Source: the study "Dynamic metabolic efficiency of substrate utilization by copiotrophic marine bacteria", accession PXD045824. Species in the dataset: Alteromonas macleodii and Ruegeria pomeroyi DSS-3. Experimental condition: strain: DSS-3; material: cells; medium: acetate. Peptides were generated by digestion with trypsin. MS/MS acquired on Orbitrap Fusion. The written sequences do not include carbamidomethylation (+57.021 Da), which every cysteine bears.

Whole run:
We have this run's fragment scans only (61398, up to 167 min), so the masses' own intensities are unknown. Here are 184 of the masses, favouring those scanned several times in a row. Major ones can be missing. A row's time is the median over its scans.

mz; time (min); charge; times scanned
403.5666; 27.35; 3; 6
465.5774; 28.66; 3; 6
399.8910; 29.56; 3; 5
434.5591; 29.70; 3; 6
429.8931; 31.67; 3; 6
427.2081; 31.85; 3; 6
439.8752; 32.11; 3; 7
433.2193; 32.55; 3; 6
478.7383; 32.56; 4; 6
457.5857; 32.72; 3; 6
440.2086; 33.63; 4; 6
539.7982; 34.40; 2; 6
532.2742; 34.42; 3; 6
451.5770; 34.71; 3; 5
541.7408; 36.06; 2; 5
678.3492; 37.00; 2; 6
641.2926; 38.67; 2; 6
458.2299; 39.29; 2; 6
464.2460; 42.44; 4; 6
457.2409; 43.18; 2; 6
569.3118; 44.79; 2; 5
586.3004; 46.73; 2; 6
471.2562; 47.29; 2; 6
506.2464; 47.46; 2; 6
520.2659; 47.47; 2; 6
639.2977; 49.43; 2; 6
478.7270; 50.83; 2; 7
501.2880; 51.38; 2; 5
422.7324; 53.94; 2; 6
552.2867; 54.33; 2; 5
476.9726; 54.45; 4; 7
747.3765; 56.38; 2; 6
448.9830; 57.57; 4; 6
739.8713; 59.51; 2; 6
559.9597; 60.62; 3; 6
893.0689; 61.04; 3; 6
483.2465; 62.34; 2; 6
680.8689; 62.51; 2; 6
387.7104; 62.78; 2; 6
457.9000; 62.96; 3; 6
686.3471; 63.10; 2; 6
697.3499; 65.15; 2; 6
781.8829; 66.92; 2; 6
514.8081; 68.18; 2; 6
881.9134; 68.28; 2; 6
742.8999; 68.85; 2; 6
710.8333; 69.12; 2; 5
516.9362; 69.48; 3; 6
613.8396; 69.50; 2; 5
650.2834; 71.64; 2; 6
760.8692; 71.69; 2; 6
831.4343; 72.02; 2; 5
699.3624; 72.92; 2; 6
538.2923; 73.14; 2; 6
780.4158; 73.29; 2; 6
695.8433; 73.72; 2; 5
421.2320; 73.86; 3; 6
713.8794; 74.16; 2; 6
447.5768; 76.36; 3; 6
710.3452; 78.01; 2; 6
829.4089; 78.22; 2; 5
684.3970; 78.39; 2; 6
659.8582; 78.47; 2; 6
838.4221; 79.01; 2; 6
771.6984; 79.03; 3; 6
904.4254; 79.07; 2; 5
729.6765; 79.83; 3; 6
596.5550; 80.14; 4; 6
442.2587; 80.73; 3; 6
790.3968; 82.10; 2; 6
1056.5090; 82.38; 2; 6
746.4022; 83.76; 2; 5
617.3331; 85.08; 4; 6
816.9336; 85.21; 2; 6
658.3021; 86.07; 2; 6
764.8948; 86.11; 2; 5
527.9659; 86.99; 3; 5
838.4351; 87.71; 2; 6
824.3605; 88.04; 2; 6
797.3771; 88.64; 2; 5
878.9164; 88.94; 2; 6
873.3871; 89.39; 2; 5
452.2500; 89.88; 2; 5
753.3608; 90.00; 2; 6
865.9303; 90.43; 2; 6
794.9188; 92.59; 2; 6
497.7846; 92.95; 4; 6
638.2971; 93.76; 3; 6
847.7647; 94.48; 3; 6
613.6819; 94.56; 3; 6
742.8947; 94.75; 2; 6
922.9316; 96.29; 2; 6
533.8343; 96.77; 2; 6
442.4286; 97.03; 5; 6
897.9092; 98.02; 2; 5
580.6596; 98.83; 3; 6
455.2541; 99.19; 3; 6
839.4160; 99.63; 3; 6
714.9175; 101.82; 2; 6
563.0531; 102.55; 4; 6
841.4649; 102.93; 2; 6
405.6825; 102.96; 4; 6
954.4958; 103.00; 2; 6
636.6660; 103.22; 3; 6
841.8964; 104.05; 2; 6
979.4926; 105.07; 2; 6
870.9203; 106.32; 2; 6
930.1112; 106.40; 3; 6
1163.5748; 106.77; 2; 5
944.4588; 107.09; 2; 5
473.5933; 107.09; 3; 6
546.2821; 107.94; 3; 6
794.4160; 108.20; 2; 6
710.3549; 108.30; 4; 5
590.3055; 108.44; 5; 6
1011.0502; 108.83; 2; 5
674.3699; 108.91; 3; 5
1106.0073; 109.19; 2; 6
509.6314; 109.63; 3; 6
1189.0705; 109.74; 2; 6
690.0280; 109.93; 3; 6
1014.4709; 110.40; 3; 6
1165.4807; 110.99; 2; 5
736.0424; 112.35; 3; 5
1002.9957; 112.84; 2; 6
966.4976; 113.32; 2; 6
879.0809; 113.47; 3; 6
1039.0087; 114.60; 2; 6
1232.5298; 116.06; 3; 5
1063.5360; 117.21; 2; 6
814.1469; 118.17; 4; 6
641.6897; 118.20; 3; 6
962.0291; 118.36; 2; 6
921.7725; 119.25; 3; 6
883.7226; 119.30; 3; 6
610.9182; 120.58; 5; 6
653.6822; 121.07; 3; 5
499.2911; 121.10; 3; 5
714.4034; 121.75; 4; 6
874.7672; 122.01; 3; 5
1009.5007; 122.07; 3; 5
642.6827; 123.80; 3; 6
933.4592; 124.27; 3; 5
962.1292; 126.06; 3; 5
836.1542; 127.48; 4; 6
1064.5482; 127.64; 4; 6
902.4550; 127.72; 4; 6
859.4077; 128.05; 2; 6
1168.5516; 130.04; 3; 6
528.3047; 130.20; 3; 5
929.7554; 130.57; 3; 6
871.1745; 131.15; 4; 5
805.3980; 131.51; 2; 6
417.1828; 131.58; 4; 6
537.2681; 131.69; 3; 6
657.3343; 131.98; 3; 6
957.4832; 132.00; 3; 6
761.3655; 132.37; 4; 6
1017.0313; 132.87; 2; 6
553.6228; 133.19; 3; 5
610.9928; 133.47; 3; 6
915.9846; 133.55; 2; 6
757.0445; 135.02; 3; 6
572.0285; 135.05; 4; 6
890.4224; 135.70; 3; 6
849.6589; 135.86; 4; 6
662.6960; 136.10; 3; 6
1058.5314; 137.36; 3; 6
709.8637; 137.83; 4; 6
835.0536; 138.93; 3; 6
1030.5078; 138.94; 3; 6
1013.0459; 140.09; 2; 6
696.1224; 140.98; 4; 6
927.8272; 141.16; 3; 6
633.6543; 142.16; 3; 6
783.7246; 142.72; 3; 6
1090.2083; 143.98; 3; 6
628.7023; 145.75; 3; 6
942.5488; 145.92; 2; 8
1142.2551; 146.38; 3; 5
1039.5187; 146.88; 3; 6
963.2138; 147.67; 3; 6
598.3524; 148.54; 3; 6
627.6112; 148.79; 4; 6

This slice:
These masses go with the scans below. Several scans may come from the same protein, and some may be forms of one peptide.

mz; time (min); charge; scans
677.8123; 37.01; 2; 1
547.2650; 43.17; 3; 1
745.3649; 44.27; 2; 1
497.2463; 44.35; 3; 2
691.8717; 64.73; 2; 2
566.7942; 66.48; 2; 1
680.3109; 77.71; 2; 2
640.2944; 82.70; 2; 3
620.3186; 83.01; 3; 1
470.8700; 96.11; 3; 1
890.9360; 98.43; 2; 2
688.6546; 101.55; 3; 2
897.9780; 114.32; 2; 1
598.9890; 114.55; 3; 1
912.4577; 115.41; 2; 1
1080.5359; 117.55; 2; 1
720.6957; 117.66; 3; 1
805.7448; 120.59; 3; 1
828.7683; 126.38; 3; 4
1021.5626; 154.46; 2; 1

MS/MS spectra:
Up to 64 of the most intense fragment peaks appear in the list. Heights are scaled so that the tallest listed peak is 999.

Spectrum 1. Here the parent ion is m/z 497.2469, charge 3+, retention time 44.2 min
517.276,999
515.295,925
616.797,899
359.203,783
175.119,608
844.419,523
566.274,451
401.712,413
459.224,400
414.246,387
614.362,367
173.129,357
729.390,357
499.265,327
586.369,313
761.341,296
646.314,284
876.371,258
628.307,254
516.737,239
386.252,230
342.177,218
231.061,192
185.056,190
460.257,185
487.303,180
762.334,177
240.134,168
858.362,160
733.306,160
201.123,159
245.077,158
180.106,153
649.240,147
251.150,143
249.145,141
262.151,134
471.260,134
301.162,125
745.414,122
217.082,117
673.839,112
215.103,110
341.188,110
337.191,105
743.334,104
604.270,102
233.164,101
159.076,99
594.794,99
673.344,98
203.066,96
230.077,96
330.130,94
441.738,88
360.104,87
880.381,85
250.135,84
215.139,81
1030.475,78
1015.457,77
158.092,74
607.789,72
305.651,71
Peak identities:
175.12: y1
262.15: y2
359.20: y3
180.11: y3++
460.26: y4
517.28: y5
646.31: y6
761.34: y7
876.37: y8
301.16: b3
414.25: b4
515.30: b5
614.36: b6
729.39: b7
844.42: b8
1030.48: b10
566.27: b11++
158.09: y1-NH3
342.18: y3-NH3
499.27: y5-H2O
250.14: y5-H2O++
628.31: y6-H2O
743.33: y7-H2O
858.36: y8-H2O
249.15: b5-H2O++
386.25: a4
586.37: a6
159.08: int GT
173.13: int SI-CO
201.12: int SI
203.07: int DD-CO
215.10: int VD
215.14: int IT
217.08: int DE-CO
231.06: int DD
245.08: int DE
330.13: int VDD
360.10: int DDE
Best match: RGSITVDDEGTPSR (0.99)

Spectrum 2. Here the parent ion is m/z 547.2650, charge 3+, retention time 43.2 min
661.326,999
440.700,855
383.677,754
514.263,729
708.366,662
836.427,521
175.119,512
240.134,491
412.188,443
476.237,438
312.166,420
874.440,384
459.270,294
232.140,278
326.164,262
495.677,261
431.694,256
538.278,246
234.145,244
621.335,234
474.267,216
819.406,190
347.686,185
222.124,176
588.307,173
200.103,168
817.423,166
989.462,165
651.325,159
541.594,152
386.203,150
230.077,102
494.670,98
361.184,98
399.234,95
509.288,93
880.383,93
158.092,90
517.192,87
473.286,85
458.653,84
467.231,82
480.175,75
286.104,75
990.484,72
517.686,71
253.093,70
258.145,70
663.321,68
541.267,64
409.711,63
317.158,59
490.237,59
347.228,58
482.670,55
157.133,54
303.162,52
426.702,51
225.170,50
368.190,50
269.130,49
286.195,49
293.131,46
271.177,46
Peak identities:
175.12: y1
459.27: y5
661.33: y7
817.42: y9
874.44: y10
989.46: y11
399.23: b3
514.26: b4
651.33: b5
326.16: b5++
383.68: b6++
412.19: b7++
880.38: b8
440.70: b8++
490.24: b9++
158.09: y1-NH3
271.18: y2-NH3
317.16: b5-H2O++
431.69: b8-H2O++
541.27: precursor-H2O+++
541.59: precursor-NH3+++
230.08: int DGG
253.09: int DH
Best match: RIEDHDGGVDSGGGLR (0.99)

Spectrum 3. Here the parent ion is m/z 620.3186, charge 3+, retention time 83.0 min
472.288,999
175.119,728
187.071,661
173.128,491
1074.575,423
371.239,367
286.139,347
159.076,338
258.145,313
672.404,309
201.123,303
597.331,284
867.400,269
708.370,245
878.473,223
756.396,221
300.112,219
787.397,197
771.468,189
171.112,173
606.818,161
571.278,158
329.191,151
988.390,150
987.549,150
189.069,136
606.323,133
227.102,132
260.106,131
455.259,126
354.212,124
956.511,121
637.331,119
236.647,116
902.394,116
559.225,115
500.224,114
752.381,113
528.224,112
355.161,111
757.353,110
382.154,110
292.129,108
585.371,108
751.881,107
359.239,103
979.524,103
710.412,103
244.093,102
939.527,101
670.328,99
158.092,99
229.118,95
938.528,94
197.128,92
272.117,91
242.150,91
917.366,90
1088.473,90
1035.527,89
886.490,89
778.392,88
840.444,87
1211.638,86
Peak identities:
175.12: y1
472.29: y4
236.65: y4++
585.37: y5
672.40: y6
771.47: y7
886.49: y8
987.55: y9
1074.58: y10
1211.64: y11
606.32: y11++
751.88: y14++
787.40: y15++
187.07: b2
286.14: b3
1088.47: b11
158.09: y1-NH3
455.26: y4-NH3
778.39: y15-H2O++
159.08: a2
258.15: a3
171.11: int VA
173.13: int SI-CO
201.12: int SI
229.12: int EV
292.13: int AGY
752.38: y14++ M+1
Best match: GEVAGYAHSTDVSIPSLR (0.90)

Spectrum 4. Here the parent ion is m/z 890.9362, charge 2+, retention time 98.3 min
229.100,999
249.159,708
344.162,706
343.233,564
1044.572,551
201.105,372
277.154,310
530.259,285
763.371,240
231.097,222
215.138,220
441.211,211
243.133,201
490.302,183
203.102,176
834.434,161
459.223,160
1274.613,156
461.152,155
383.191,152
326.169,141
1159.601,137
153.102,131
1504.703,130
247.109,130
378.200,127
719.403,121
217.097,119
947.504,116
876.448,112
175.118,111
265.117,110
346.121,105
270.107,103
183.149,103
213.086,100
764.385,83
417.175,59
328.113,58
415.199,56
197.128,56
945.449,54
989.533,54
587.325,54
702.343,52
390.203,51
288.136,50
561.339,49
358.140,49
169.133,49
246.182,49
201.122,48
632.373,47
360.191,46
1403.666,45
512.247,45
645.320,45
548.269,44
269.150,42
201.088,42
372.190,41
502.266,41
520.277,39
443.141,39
Peak identities:
246.18: y2
343.23: y3
490.30: y4
561.34: y5
632.37: y6
719.40: y7
834.43: y8
947.50: y9
1044.57: y10
1159.60: y11
1274.61: y12
1403.67: y13
702.34: y13++
1504.70: y14
277.15: b2
378.20: b3
360.19: b3-H2O
249.16: a2
326.17: int DPI
328.11: int DDP
346.12: int TED
461.15: int TEDD
Best match: LYTEDDPIDSAAFPVK (0.99)

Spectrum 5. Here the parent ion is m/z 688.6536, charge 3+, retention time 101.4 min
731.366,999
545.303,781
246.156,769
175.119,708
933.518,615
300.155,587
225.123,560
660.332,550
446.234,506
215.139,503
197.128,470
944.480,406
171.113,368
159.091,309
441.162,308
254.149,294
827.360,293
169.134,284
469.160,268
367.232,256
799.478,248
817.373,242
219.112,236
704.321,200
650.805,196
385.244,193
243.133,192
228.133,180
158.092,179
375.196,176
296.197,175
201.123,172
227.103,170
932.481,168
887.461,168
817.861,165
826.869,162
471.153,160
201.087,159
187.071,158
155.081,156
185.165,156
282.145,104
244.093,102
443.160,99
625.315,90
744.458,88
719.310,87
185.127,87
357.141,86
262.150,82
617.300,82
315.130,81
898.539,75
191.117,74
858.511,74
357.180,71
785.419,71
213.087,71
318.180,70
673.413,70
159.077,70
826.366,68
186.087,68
Peak identities: none made
Best match: no confident match

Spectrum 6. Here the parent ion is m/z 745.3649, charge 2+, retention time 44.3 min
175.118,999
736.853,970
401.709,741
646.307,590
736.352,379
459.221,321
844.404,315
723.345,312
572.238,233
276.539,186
Same neutral mass as scan 1, in a different charge state and at about the same time. Recurring here: scan 1's b8, y1 and y6.
Peak identities:
175.12: y1
646.31: y6
844.40: b8
736.35: precursor-H2O++
736.85: precursor-NH3++
Best match: RGSITVDDEGTPSR (0.60)

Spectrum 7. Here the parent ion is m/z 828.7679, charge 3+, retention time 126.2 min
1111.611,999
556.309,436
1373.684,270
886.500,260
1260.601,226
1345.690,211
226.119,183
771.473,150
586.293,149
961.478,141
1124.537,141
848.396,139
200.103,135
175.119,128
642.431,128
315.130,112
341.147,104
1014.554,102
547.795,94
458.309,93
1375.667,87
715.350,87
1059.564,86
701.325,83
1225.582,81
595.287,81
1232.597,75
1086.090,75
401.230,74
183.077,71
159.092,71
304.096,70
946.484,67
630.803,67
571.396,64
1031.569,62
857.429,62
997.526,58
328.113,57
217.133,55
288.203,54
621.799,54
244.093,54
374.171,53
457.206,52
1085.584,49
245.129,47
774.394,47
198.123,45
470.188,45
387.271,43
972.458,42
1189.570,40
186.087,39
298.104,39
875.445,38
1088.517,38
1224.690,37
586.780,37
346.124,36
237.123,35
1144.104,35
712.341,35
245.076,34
Peak identities:
175.12: y1
288.20: y2
387.27: y3
458.31: y4
571.40: y5
642.43: y6
771.47: y7
886.50: y8
1014.55: y9
1111.61: y10
556.31: y10++
1224.69: y11
1085.58: y19++
200.10: b2
315.13: b3
715.35: b6
1088.52: b9
1189.57: b10
595.29: b10++
1260.60: b11
630.80: b11++
1373.68: b12
997.53: y9-NH3
547.80: y10-NH3++
183.08: b2-NH3
298.10: b3-NH3
621.80: b11-H2O++
1345.69: a12
198.12: int PQ-CO
217.13: int PF-CO
226.12: int PQ
244.09: int QD
245.08: int DE
245.13: int PF
341.15: int QDP
374.17: int PFE
401.23: int PFR
470.19: int PQDE
774.39: int PFRPFE
1086.09: y19++ M+1
Best match: AQDPFRPFETALPQDEALAVLR (0.99)

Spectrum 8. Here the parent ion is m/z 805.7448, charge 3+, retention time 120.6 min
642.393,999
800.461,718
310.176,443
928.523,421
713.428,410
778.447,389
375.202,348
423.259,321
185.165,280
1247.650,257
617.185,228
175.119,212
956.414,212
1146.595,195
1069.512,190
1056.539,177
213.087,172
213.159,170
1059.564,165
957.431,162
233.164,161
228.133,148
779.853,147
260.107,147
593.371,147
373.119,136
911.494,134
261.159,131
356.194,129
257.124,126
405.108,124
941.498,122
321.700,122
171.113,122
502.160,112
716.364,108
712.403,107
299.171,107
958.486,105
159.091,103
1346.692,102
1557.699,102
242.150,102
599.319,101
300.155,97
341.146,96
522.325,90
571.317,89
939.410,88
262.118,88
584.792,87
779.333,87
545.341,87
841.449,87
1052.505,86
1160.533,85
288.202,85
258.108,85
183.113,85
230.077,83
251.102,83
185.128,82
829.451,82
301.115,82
Peak identities:
175.12: y1
288.20: y2
545.34: y5
642.39: y6
321.70: y6++
713.43: y7
800.46: y8
928.52: y9
1059.56: y10
1146.60: y11
1247.65: y12
1346.69: y13
213.16: b2
1069.51: b11
911.49: y9-NH3
310.18: b3-NH3
939.41: b10-NH3
185.17: a2
171.11: int GL
185.13: int AL
228.13: int LN
230.08: int ND
258.11: int AGE
260.11: int MQ
300.16: int DAL
301.12: int NDA
Best match: VLNDAGEADALVTSMQSAPSGLLR (0.99)
Probable co-eluting peptide: LFNLAGLEPDCEDYGQAVIYK, 3+, precursor 805.72. Ions: b2 261.16, b3 375.20, y3 423.26, y4 522.33, y7 778.45, y9 1056.54

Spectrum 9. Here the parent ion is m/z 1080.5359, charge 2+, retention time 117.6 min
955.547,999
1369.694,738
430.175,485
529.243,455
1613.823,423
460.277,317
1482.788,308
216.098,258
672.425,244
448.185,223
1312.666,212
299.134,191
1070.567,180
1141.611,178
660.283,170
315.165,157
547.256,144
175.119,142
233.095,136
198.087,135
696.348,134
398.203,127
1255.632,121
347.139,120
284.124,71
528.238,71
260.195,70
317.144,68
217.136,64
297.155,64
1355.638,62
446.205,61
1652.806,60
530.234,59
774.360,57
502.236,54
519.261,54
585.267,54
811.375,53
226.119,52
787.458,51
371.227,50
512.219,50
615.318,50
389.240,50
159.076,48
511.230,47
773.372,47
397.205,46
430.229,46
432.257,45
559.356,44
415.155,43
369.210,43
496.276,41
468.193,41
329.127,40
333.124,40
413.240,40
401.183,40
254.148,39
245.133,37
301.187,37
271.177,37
Peak identities:
260.20: y2
389.24: y3
460.28: y4
672.43: y6
787.46: y7
955.55: y9
1070.57: y10
1141.61: y11
1312.67: y13
1369.69: y14
1482.79: y15
1613.82: y16
233.10: b2
347.14: b3
448.19: b4
547.26: b5
371.23: y3-H2O
329.13: b3-H2O
430.18: b4-H2O
529.24: b5-H2O
530.23: b5-NH3
660.28: b6-H2O
773.37: b7-H2O
774.36: b7-NH3
519.26: a5
198.09: int TN-H2O
216.10: int TN
217.14: int ML-CO
245.13: int ML
284.12: int ADP
297.16: int NTV-H2O
299.13: int TNT-H2O
315.17: int NTV
317.14: int TNT
397.21: int PADL
413.24: int LVAE
446.21: int NTVM
496.28: int PADLV
Best match: MTNTVMLGGNADPADLVAEIK (0.99)

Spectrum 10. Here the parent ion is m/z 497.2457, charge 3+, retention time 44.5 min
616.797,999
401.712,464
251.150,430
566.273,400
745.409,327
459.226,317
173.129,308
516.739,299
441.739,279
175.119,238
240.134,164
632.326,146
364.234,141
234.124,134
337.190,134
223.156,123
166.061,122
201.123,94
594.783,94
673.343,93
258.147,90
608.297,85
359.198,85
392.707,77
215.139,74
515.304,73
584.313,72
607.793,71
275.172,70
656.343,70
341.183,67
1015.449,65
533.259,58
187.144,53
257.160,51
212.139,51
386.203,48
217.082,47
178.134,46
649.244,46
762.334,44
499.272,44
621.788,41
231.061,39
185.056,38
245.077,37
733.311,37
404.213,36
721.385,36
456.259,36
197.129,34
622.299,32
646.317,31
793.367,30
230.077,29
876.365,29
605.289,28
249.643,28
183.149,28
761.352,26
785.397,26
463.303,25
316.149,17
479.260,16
Peak identities:
175.12: y1
515.30: y4
337.19: y6++
401.71: y7++
459.23: y8++
516.74: y9++
566.27: y10++
616.80: y11++
673.34: y12++
258.15: b3
249.64: y4-NH3++
656.34: y6-NH3
785.40: y7-NH3
392.71: y7-H2O++
1015.45: y9-NH3
607.79: y11-H2O++
240.13: b3-H2O
341.18: b4-H2O
173.13: int SI-CO
187.14: int IT-CO
197.13: int IT-H2O
201.12: int SI
215.14: int IT
217.08: int DE-CO
231.06: int DD
245.08: int DE
316.15: int TVD
608.30: y11-H2O++ M+1
Best match: GSITVDDEGTPSRR (0.99)
Probable co-eluting peptide: ERGIQISTTNQDK, 3+, precursor 497.26. Ions: b4 456.26, b5 584.31, y5 605.29, y7 793.37

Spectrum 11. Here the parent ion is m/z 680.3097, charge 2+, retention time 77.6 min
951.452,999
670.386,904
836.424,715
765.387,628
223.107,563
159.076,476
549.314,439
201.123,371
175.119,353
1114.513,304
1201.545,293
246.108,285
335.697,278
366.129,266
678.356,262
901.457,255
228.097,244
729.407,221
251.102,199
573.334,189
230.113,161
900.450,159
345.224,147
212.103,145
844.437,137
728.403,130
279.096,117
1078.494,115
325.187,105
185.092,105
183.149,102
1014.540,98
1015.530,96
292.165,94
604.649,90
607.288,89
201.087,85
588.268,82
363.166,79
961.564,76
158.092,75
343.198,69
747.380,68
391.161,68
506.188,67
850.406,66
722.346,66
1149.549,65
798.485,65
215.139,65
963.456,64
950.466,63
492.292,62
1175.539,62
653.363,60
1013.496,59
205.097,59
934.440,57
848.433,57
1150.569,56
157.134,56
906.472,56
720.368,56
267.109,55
Peak identities:
175.12: y1
345.22: y3
492.29: y4
549.31: y5
678.36: y6
765.39: y7
836.42: y8
951.45: y9
1114.51: y10
1201.55: y11
159.08: b2
246.11: b3
158.09: y1-NH3
747.38: y7-H2O
228.10: b3-H2O
391.16: b4-H2O
506.19: b5-H2O
205.10: int GF
223.11: int SY-CO
251.10: int SY
279.10: int YD
366.13: int SYD
Best match: SASYDASEGFGLR (0.99)

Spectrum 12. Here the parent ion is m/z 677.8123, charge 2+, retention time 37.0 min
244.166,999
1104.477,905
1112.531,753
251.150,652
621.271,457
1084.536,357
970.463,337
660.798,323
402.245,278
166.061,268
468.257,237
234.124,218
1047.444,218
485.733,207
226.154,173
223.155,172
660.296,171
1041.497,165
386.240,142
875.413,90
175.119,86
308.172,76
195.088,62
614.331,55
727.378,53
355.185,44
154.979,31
Peak identities:
175.12: y1
402.25: y3
614.33: y5
875.41: y7
1047.44: y9
1104.48: y10
621.27: y11++
251.15: b2
308.17: b3
223.16: a2
Best match: LHGGDCTPDQVR (0.99)
Probable co-eluting peptide: RVPDTSAQDAAPK, 2+, precursor 678.35. Ions: y2 244.17, y4 386.24, b4 468.26, b7 727.38, b9 970.46, b10 1041.50, b11 1112.53

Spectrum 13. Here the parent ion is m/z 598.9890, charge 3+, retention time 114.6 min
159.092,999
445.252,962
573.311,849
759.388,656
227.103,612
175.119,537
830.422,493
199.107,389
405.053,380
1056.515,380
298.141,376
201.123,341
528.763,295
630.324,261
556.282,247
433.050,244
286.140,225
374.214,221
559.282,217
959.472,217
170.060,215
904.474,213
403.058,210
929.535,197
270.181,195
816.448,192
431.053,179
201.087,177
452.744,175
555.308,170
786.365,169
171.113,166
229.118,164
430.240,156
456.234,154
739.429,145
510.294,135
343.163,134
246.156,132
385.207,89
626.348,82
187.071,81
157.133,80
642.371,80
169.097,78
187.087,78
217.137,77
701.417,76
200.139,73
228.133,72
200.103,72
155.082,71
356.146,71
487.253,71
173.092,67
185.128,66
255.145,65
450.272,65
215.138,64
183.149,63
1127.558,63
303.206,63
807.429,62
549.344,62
Peak identities:
175.12: y1
246.16: y2
374.21: y3
445.25: y4
573.31: y5
759.39: y6
830.42: y7
959.47: y8
1056.52: y9
528.76: y9++
1127.56: y10
270.18: b3
385.21: b4
555.31: b6
739.43: b8
556.28: y5-NH3
157.13: int IA-CO
169.10: int AP
171.11: int GL
173.09: int EA-CO
185.13: int IA
199.11: int PE-CO
200.10: int QA
201.09: int EA
201.12: int LD-CO
227.10: int PE
229.12: int LD
286.14: int GLD
298.14: int APE
343.16: int GLDG
159.09: imm W
Best match: VGLDGLIAPEAWQAQAR (0.99)

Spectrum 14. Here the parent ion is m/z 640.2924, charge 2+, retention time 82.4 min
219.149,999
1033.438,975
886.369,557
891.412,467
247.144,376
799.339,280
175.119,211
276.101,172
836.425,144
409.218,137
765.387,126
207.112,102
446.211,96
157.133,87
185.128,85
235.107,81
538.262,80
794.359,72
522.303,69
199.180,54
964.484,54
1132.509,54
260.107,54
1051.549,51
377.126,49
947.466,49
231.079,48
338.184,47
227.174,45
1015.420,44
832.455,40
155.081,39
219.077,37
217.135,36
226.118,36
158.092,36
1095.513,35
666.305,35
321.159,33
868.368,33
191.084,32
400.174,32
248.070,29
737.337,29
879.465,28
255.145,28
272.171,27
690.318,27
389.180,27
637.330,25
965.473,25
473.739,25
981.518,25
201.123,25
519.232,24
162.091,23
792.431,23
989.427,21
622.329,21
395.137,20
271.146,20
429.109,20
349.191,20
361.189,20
Peak identities:
175.12: y1
338.18: y2
409.22: y3
538.26: y4
799.34: y6
400.17: y6++
886.37: y7
1033.44: y8
1132.51: y9
247.14: b2
158.09: y1-NH3
321.16: y2-NH3
868.37: y7-H2O
1015.42: y8-H2O
219.15: a2
207.11: int FS-CO
235.11: int FS
248.07: int SC
377.13: int FSC-H2O
395.14: int FSC
Best match: FVFSCTEAYR (0.99)
Probable co-eluting peptide: SGMIPGAFSCPR, 2+, precursor 640.30. Ions: y2 272.17, b3 276.10, y4 519.23, y5 666.31, y6 737.34, y7 794.36, y8 891.41

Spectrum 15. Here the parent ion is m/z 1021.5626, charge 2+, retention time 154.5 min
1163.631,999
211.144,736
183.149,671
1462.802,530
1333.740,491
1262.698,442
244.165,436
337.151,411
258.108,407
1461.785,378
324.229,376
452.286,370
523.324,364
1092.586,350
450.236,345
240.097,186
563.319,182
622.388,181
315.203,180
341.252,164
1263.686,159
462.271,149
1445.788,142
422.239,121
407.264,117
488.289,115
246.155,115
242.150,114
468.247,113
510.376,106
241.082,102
Peak identities:
244.17: y2
315.20: y3
462.27: y4
1092.59: y10
1163.63: y11
1262.70: y12
1333.74: y13
1461.79: y14
258.11: b2
468.25: b4
240.10: b2-H2O
241.08: b2-NH3
337.15: b3-H2O
450.24: b4-H2O
563.32: b5-H2O
183.15: int PL-CO
211.14: int PL
242.15: int LQ
324.23: int PLL
452.29: int QPLL
523.32: int PLLQA
622.39: int PLLQAV
Best match: EQPLLQAVASSLTELFAPK (0.99)

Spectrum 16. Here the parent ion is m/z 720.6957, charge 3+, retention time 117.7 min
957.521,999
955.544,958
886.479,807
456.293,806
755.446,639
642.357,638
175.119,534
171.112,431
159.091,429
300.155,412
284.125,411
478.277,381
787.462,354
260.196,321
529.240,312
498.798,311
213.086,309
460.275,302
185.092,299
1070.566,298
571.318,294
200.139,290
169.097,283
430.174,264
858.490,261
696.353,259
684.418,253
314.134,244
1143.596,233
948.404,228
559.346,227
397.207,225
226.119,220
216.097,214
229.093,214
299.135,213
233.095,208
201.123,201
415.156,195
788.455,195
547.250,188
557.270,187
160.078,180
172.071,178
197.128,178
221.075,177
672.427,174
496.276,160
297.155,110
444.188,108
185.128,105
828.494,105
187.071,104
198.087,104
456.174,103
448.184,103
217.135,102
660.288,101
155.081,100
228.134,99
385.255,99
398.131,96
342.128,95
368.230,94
The same neutral mass as scan 9, at another charge and at about the same time. The peaks in common include scan 9's b4, b5, y2, y4, y6, y7, y9 and y10.
Peak identities:
260.20: y2
460.28: y4
559.35: y5
672.43: y6
787.46: y7
858.49: y8
955.54: y9
478.28: y9++
1070.57: y10
233.10: b2
448.18: b4
547.25: b5
430.17: b4-H2O
529.24: b5-H2O
660.29: b6-H2O
228.13: int LGG
229.09: int GGN
284.13: int ADP
300.16: int ADL
397.21: int PADL
496.28: int PADLV
Best match: MTNTVMLGGNADPADLVAEIK (0.99)

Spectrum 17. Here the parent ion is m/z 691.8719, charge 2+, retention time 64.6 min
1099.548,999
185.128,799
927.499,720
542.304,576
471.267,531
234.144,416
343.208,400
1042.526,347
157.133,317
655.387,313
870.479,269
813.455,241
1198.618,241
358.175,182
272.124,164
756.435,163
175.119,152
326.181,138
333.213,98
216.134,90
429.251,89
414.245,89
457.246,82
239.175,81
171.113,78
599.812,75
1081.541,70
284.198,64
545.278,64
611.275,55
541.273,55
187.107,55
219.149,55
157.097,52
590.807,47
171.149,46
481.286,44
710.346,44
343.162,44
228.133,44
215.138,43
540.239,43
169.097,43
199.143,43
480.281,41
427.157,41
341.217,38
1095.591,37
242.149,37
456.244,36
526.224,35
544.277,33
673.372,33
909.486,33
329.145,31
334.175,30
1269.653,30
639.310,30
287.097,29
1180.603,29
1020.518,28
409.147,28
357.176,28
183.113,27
Peak identities:
175.12: y1
343.21: y3
414.25: y4
471.27: y5
542.30: y6
655.39: y7
756.44: y8
813.46: y9
870.48: y10
927.50: y11
1042.53: y12
1099.55: y13
1198.62: y14
599.81: y14++
1269.65: y15
185.13: b2
284.20: b3
341.22: b4
456.24: b5
326.18: y3-NH3
909.49: y11-H2O
1081.54: y13-H2O
541.27: y13-H2O++
1180.60: y14-H2O
590.81: y14-H2O++
710.35: b9-H2O
157.13: a2
157.10: int VG
169.10: int AP
171.11: int AV
215.14: int TL
228.13: int AVG
242.15: int LAG
272.12: int VGD
287.10: int GDGG
329.15: int VGDG
343.16: int AVGD
Best match: LAVGDGGGTLAGAPAR (0.99)

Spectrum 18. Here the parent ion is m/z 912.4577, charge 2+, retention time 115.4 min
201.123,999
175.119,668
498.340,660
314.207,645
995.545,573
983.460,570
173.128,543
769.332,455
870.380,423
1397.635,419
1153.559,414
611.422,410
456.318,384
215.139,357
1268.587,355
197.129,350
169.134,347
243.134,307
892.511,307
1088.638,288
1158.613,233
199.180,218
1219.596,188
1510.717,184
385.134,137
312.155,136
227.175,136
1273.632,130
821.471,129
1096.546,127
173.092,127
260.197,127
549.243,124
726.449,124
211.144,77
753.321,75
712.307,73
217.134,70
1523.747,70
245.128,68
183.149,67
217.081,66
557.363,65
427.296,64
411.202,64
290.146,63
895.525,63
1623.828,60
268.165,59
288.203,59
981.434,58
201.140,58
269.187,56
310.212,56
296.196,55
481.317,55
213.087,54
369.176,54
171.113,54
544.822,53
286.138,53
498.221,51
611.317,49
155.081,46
Peak identities:
175.12: y1
290.15: y2
549.24: y4
712.31: y5
769.33: y6
870.38: y7
983.46: y8
1096.55: y9
1153.56: y10
1268.59: y11
1397.64: y12
1510.72: y13
201.12: b2
314.21: b3
427.30: b4
296.20: b3-H2O
173.13: a2
171.11: int GI
197.13: int LT-H2O
199.18: int LI-CO
215.14: int LT
227.18: int LI
243.13: int IE
286.14: int DGI
Best match: TVLIEDGILTGYMQDR (0.90)

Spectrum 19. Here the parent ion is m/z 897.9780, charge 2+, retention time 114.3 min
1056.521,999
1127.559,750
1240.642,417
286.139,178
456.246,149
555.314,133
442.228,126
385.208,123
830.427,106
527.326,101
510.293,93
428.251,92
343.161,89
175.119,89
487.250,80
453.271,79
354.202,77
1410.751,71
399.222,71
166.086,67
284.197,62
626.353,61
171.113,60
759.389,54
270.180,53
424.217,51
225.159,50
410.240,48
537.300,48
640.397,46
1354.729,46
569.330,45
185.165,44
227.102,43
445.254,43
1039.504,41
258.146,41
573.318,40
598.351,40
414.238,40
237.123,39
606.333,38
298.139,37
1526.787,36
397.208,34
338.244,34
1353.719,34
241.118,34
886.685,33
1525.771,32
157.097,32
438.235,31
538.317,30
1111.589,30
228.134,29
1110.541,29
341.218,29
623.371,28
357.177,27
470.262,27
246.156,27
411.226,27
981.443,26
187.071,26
Same neutral mass as scan 13, in a different charge state and at about the same time. The peaks in common include that scan's b6, y1, y2, y4, y6, y7, y9 and y10.
Peak identities:
175.12: y1
246.16: y2
445.25: y4
759.39: y6
830.43: y7
1056.52: y9
1127.56: y10
1240.64: y11
1353.72: y12
1410.75: y13
1525.77: y14
157.10: b2
270.18: b3
385.21: b4
442.23: b5
555.31: b6
1039.50: y9-NH3
1110.54: y10-NH3
424.22: b5-H2O
537.30: b6-H2O
414.24: a5
171.11: int GL
227.10: int PE
284.20: int GLI
286.14: int GLD
298.14: int APE
343.16: int GLDG
399.22: int LDGL
411.23: int IAPE
1354.73: y12 M+1
1526.79: y14 M+1
Best match: VGLDGLIAPEAWQAQAR (0.99)

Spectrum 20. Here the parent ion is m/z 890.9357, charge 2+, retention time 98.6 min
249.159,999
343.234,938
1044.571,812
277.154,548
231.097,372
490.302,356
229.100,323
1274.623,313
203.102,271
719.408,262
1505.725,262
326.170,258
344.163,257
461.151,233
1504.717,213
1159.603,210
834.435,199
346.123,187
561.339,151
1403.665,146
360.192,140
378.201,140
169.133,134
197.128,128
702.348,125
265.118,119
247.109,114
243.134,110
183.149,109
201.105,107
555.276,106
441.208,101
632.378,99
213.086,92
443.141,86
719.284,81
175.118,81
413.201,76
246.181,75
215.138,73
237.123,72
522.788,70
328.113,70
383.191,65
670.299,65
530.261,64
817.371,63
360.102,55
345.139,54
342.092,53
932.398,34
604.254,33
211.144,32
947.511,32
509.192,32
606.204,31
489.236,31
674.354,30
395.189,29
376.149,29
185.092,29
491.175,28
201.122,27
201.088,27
The same precursor as scan 4 and at about the same time. Recurring here: scan 4's y7, y8, y9, y10, y11, y12, y13 and y14.
Peak identities:
246.18: y2
343.23: y3
490.30: y4
561.34: y5
632.38: y6
719.41: y7
834.44: y8
947.51: y9
1044.57: y10
522.79: y10++
1159.60: y11
1274.62: y12
1403.67: y13
1504.72: y14
277.15: b2
378.20: b3
360.19: b3-H2O
489.24: b4-H2O
604.25: b5-H2O
719.28: b6-H2O
249.16: a2
169.13: int PV-CO
183.15: int PI-CO
185.09: int DP-CO
197.13: int PV
203.10: int TE-CO
211.14: int PI
213.09: int DP
231.10: int TE
237.12: int YT-CO
247.11: int YT-H2O
265.12: int YT
326.17: int DPI
328.11: int DDP
342.09: int EDD-H2O
345.14: int DSAA
346.12: int TED
360.10: int EDD
413.20: int PIDS
461.15: int TEDD
555.28: int PIDSAA
1505.73: y14 M+1
Best match: LYTEDDPIDSAAFPVK (0.99)

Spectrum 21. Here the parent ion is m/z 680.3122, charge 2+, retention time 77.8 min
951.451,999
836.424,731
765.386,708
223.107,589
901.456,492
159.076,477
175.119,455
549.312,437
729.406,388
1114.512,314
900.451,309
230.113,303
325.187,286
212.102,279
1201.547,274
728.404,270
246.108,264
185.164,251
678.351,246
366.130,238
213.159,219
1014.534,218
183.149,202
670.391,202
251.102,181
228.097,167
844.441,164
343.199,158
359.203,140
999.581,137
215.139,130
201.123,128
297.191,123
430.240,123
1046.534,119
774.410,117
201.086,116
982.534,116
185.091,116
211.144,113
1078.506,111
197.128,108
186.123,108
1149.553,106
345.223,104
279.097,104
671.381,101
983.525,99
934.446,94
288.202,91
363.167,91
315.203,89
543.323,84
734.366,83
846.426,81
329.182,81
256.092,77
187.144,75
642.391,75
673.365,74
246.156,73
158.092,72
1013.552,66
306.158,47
Same precursor as scan 11 and at about the same time. Recurring here: that scan's y3, y5, y6, y7, y8, y9, y10 and y11.
Peak identities:
175.12: y1
288.20: y2
345.22: y3
549.31: y5
678.35: y6
765.39: y7
836.42: y8
951.45: y9
1114.51: y10
1201.55: y11
159.08: b2
246.11: b3
158.09: y1-NH3
228.10: b3-H2O
366.13: int SYD
Best match: SASYDASEGFGLR (0.99)

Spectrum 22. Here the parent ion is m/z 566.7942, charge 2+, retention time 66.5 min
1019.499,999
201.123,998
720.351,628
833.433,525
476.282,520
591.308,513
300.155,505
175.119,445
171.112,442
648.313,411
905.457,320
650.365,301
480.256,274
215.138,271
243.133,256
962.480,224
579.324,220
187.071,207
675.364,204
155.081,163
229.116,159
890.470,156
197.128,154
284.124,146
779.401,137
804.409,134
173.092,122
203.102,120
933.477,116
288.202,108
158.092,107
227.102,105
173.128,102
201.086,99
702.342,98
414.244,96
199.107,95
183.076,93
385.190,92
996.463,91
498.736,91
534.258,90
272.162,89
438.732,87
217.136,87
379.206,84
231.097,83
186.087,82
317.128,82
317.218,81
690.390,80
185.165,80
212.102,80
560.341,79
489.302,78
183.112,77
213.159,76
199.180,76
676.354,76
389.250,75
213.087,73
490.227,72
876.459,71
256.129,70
Peak identities:
175.12: y1
288.20: y2
389.25: y3
476.28: y4
591.31: y5
720.35: y6
833.43: y7
962.48: y8
1019.50: y9
171.11: b2
300.16: b3
158.09: y1-NH3
702.34: y6-H2O
272.16: a3
187.07: int GE
197.13: int TL-H2O
215.14: int TL
243.13: int EL
Best match: IGELEDSTLR (0.99)

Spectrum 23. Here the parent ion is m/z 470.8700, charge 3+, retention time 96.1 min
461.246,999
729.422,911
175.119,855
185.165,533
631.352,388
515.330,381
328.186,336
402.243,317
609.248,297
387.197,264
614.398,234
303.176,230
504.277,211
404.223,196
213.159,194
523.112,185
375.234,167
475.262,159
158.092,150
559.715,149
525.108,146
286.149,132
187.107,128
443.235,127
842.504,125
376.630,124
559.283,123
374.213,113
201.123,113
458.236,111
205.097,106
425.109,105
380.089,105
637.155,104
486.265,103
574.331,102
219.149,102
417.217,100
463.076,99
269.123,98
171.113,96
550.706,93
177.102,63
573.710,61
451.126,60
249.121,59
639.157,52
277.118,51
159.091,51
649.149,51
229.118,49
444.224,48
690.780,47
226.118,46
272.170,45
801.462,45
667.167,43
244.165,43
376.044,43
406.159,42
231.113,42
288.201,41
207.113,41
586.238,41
Peak identities: none made
Best match: no peptide assigned

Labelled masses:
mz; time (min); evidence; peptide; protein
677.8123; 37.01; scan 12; LHGGDCTPDQVR; pqqC
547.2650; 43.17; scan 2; RIEDHDGGVDSGGGLR; pqqC
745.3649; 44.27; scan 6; RGSITVDDEGTPSR (uncertain); TldD/PmbA family protein (Q5LNX6), if the peptide is right
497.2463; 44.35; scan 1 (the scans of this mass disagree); RGSITVDDEGTPSR; TldD/PmbA family protein (Q5LNX6)
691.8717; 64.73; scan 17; LAVGDGGGTLAGAPAR; TldD/PmbA family protein (Q5LNX6)
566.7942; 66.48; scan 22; IGELEDSTLR; Transcriptional regulator, LysR family (Q5LMH1)
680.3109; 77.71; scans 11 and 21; SASYDASEGFGLR; TldD/PmbA family protein (Q5LNX6)
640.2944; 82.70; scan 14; FVFSCTEAYR; TldD/PmbA family protein (Q5LNX6)
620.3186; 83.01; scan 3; GEVAGYAHSTDVSIPSLR; TldD/PmbA family protein (Q5LNX6)
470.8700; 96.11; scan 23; unknown; -
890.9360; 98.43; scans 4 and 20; LYTEDDPIDSAAFPVK; TldD/PmbA family protein (Q5LNX6)
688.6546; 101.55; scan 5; unknown; -
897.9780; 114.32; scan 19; VGLDGLIAPEAWQAQAR; TldD/PmbA family protein (Q5LNX6)
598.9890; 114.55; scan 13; VGLDGLIAPEAWQAQAR; TldD/PmbA family protein (Q5LNX6)
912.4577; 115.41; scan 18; TVLIEDGILTGYMQDR; TldD/PmbA family protein (Q5LNX6)
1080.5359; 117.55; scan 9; MTNTVMLGGNADPADLVAEIK; TldD/PmbA family protein (Q5LNX6)
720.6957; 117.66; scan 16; MTNTVMLGGNADPADLVAEIK; TldD/PmbA family protein (Q5LNX6)
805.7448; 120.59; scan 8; VLNDAGEADALVTSMQSAPSGLLR; Transcriptional regulator, LysR family (Q5LMH1)
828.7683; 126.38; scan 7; AQDPFRPFETALPQDEALAVLR; TldD/PmbA family protein (Q5LNX6)
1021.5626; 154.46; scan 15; EQPLLQAVASSLTELFAPK; pqqC

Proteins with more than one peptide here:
- Scans 1, 3, 4, 7, 9, 10, 11, 13, 14, 16, 17, 18, 19, 20 and 21: 11 peptides of TldD/PmbA family protein (SPO3077, Q5LNX6). These scans cover residues 2-23, 53-65, 69-86, 94-109, 114-129, 203-219, 297-327, 354-374 and 394-403 of its 473 residues. Scan 6 may belong here too.
- Scans 2, 12 and 15: 3 peptides of Pyrroloquinoline-quinone synthase (pqqC, Q5LTB2). These scans cover residues 28-39, 75-90 and 129-147 of its 241 residues.
- Scans 8 and 22: 2 peptides of Transcriptional regulator, LysR family (SPO3592, Q5LMH1). These scans cover residues 72-95 and 145-154 of its 301 residues.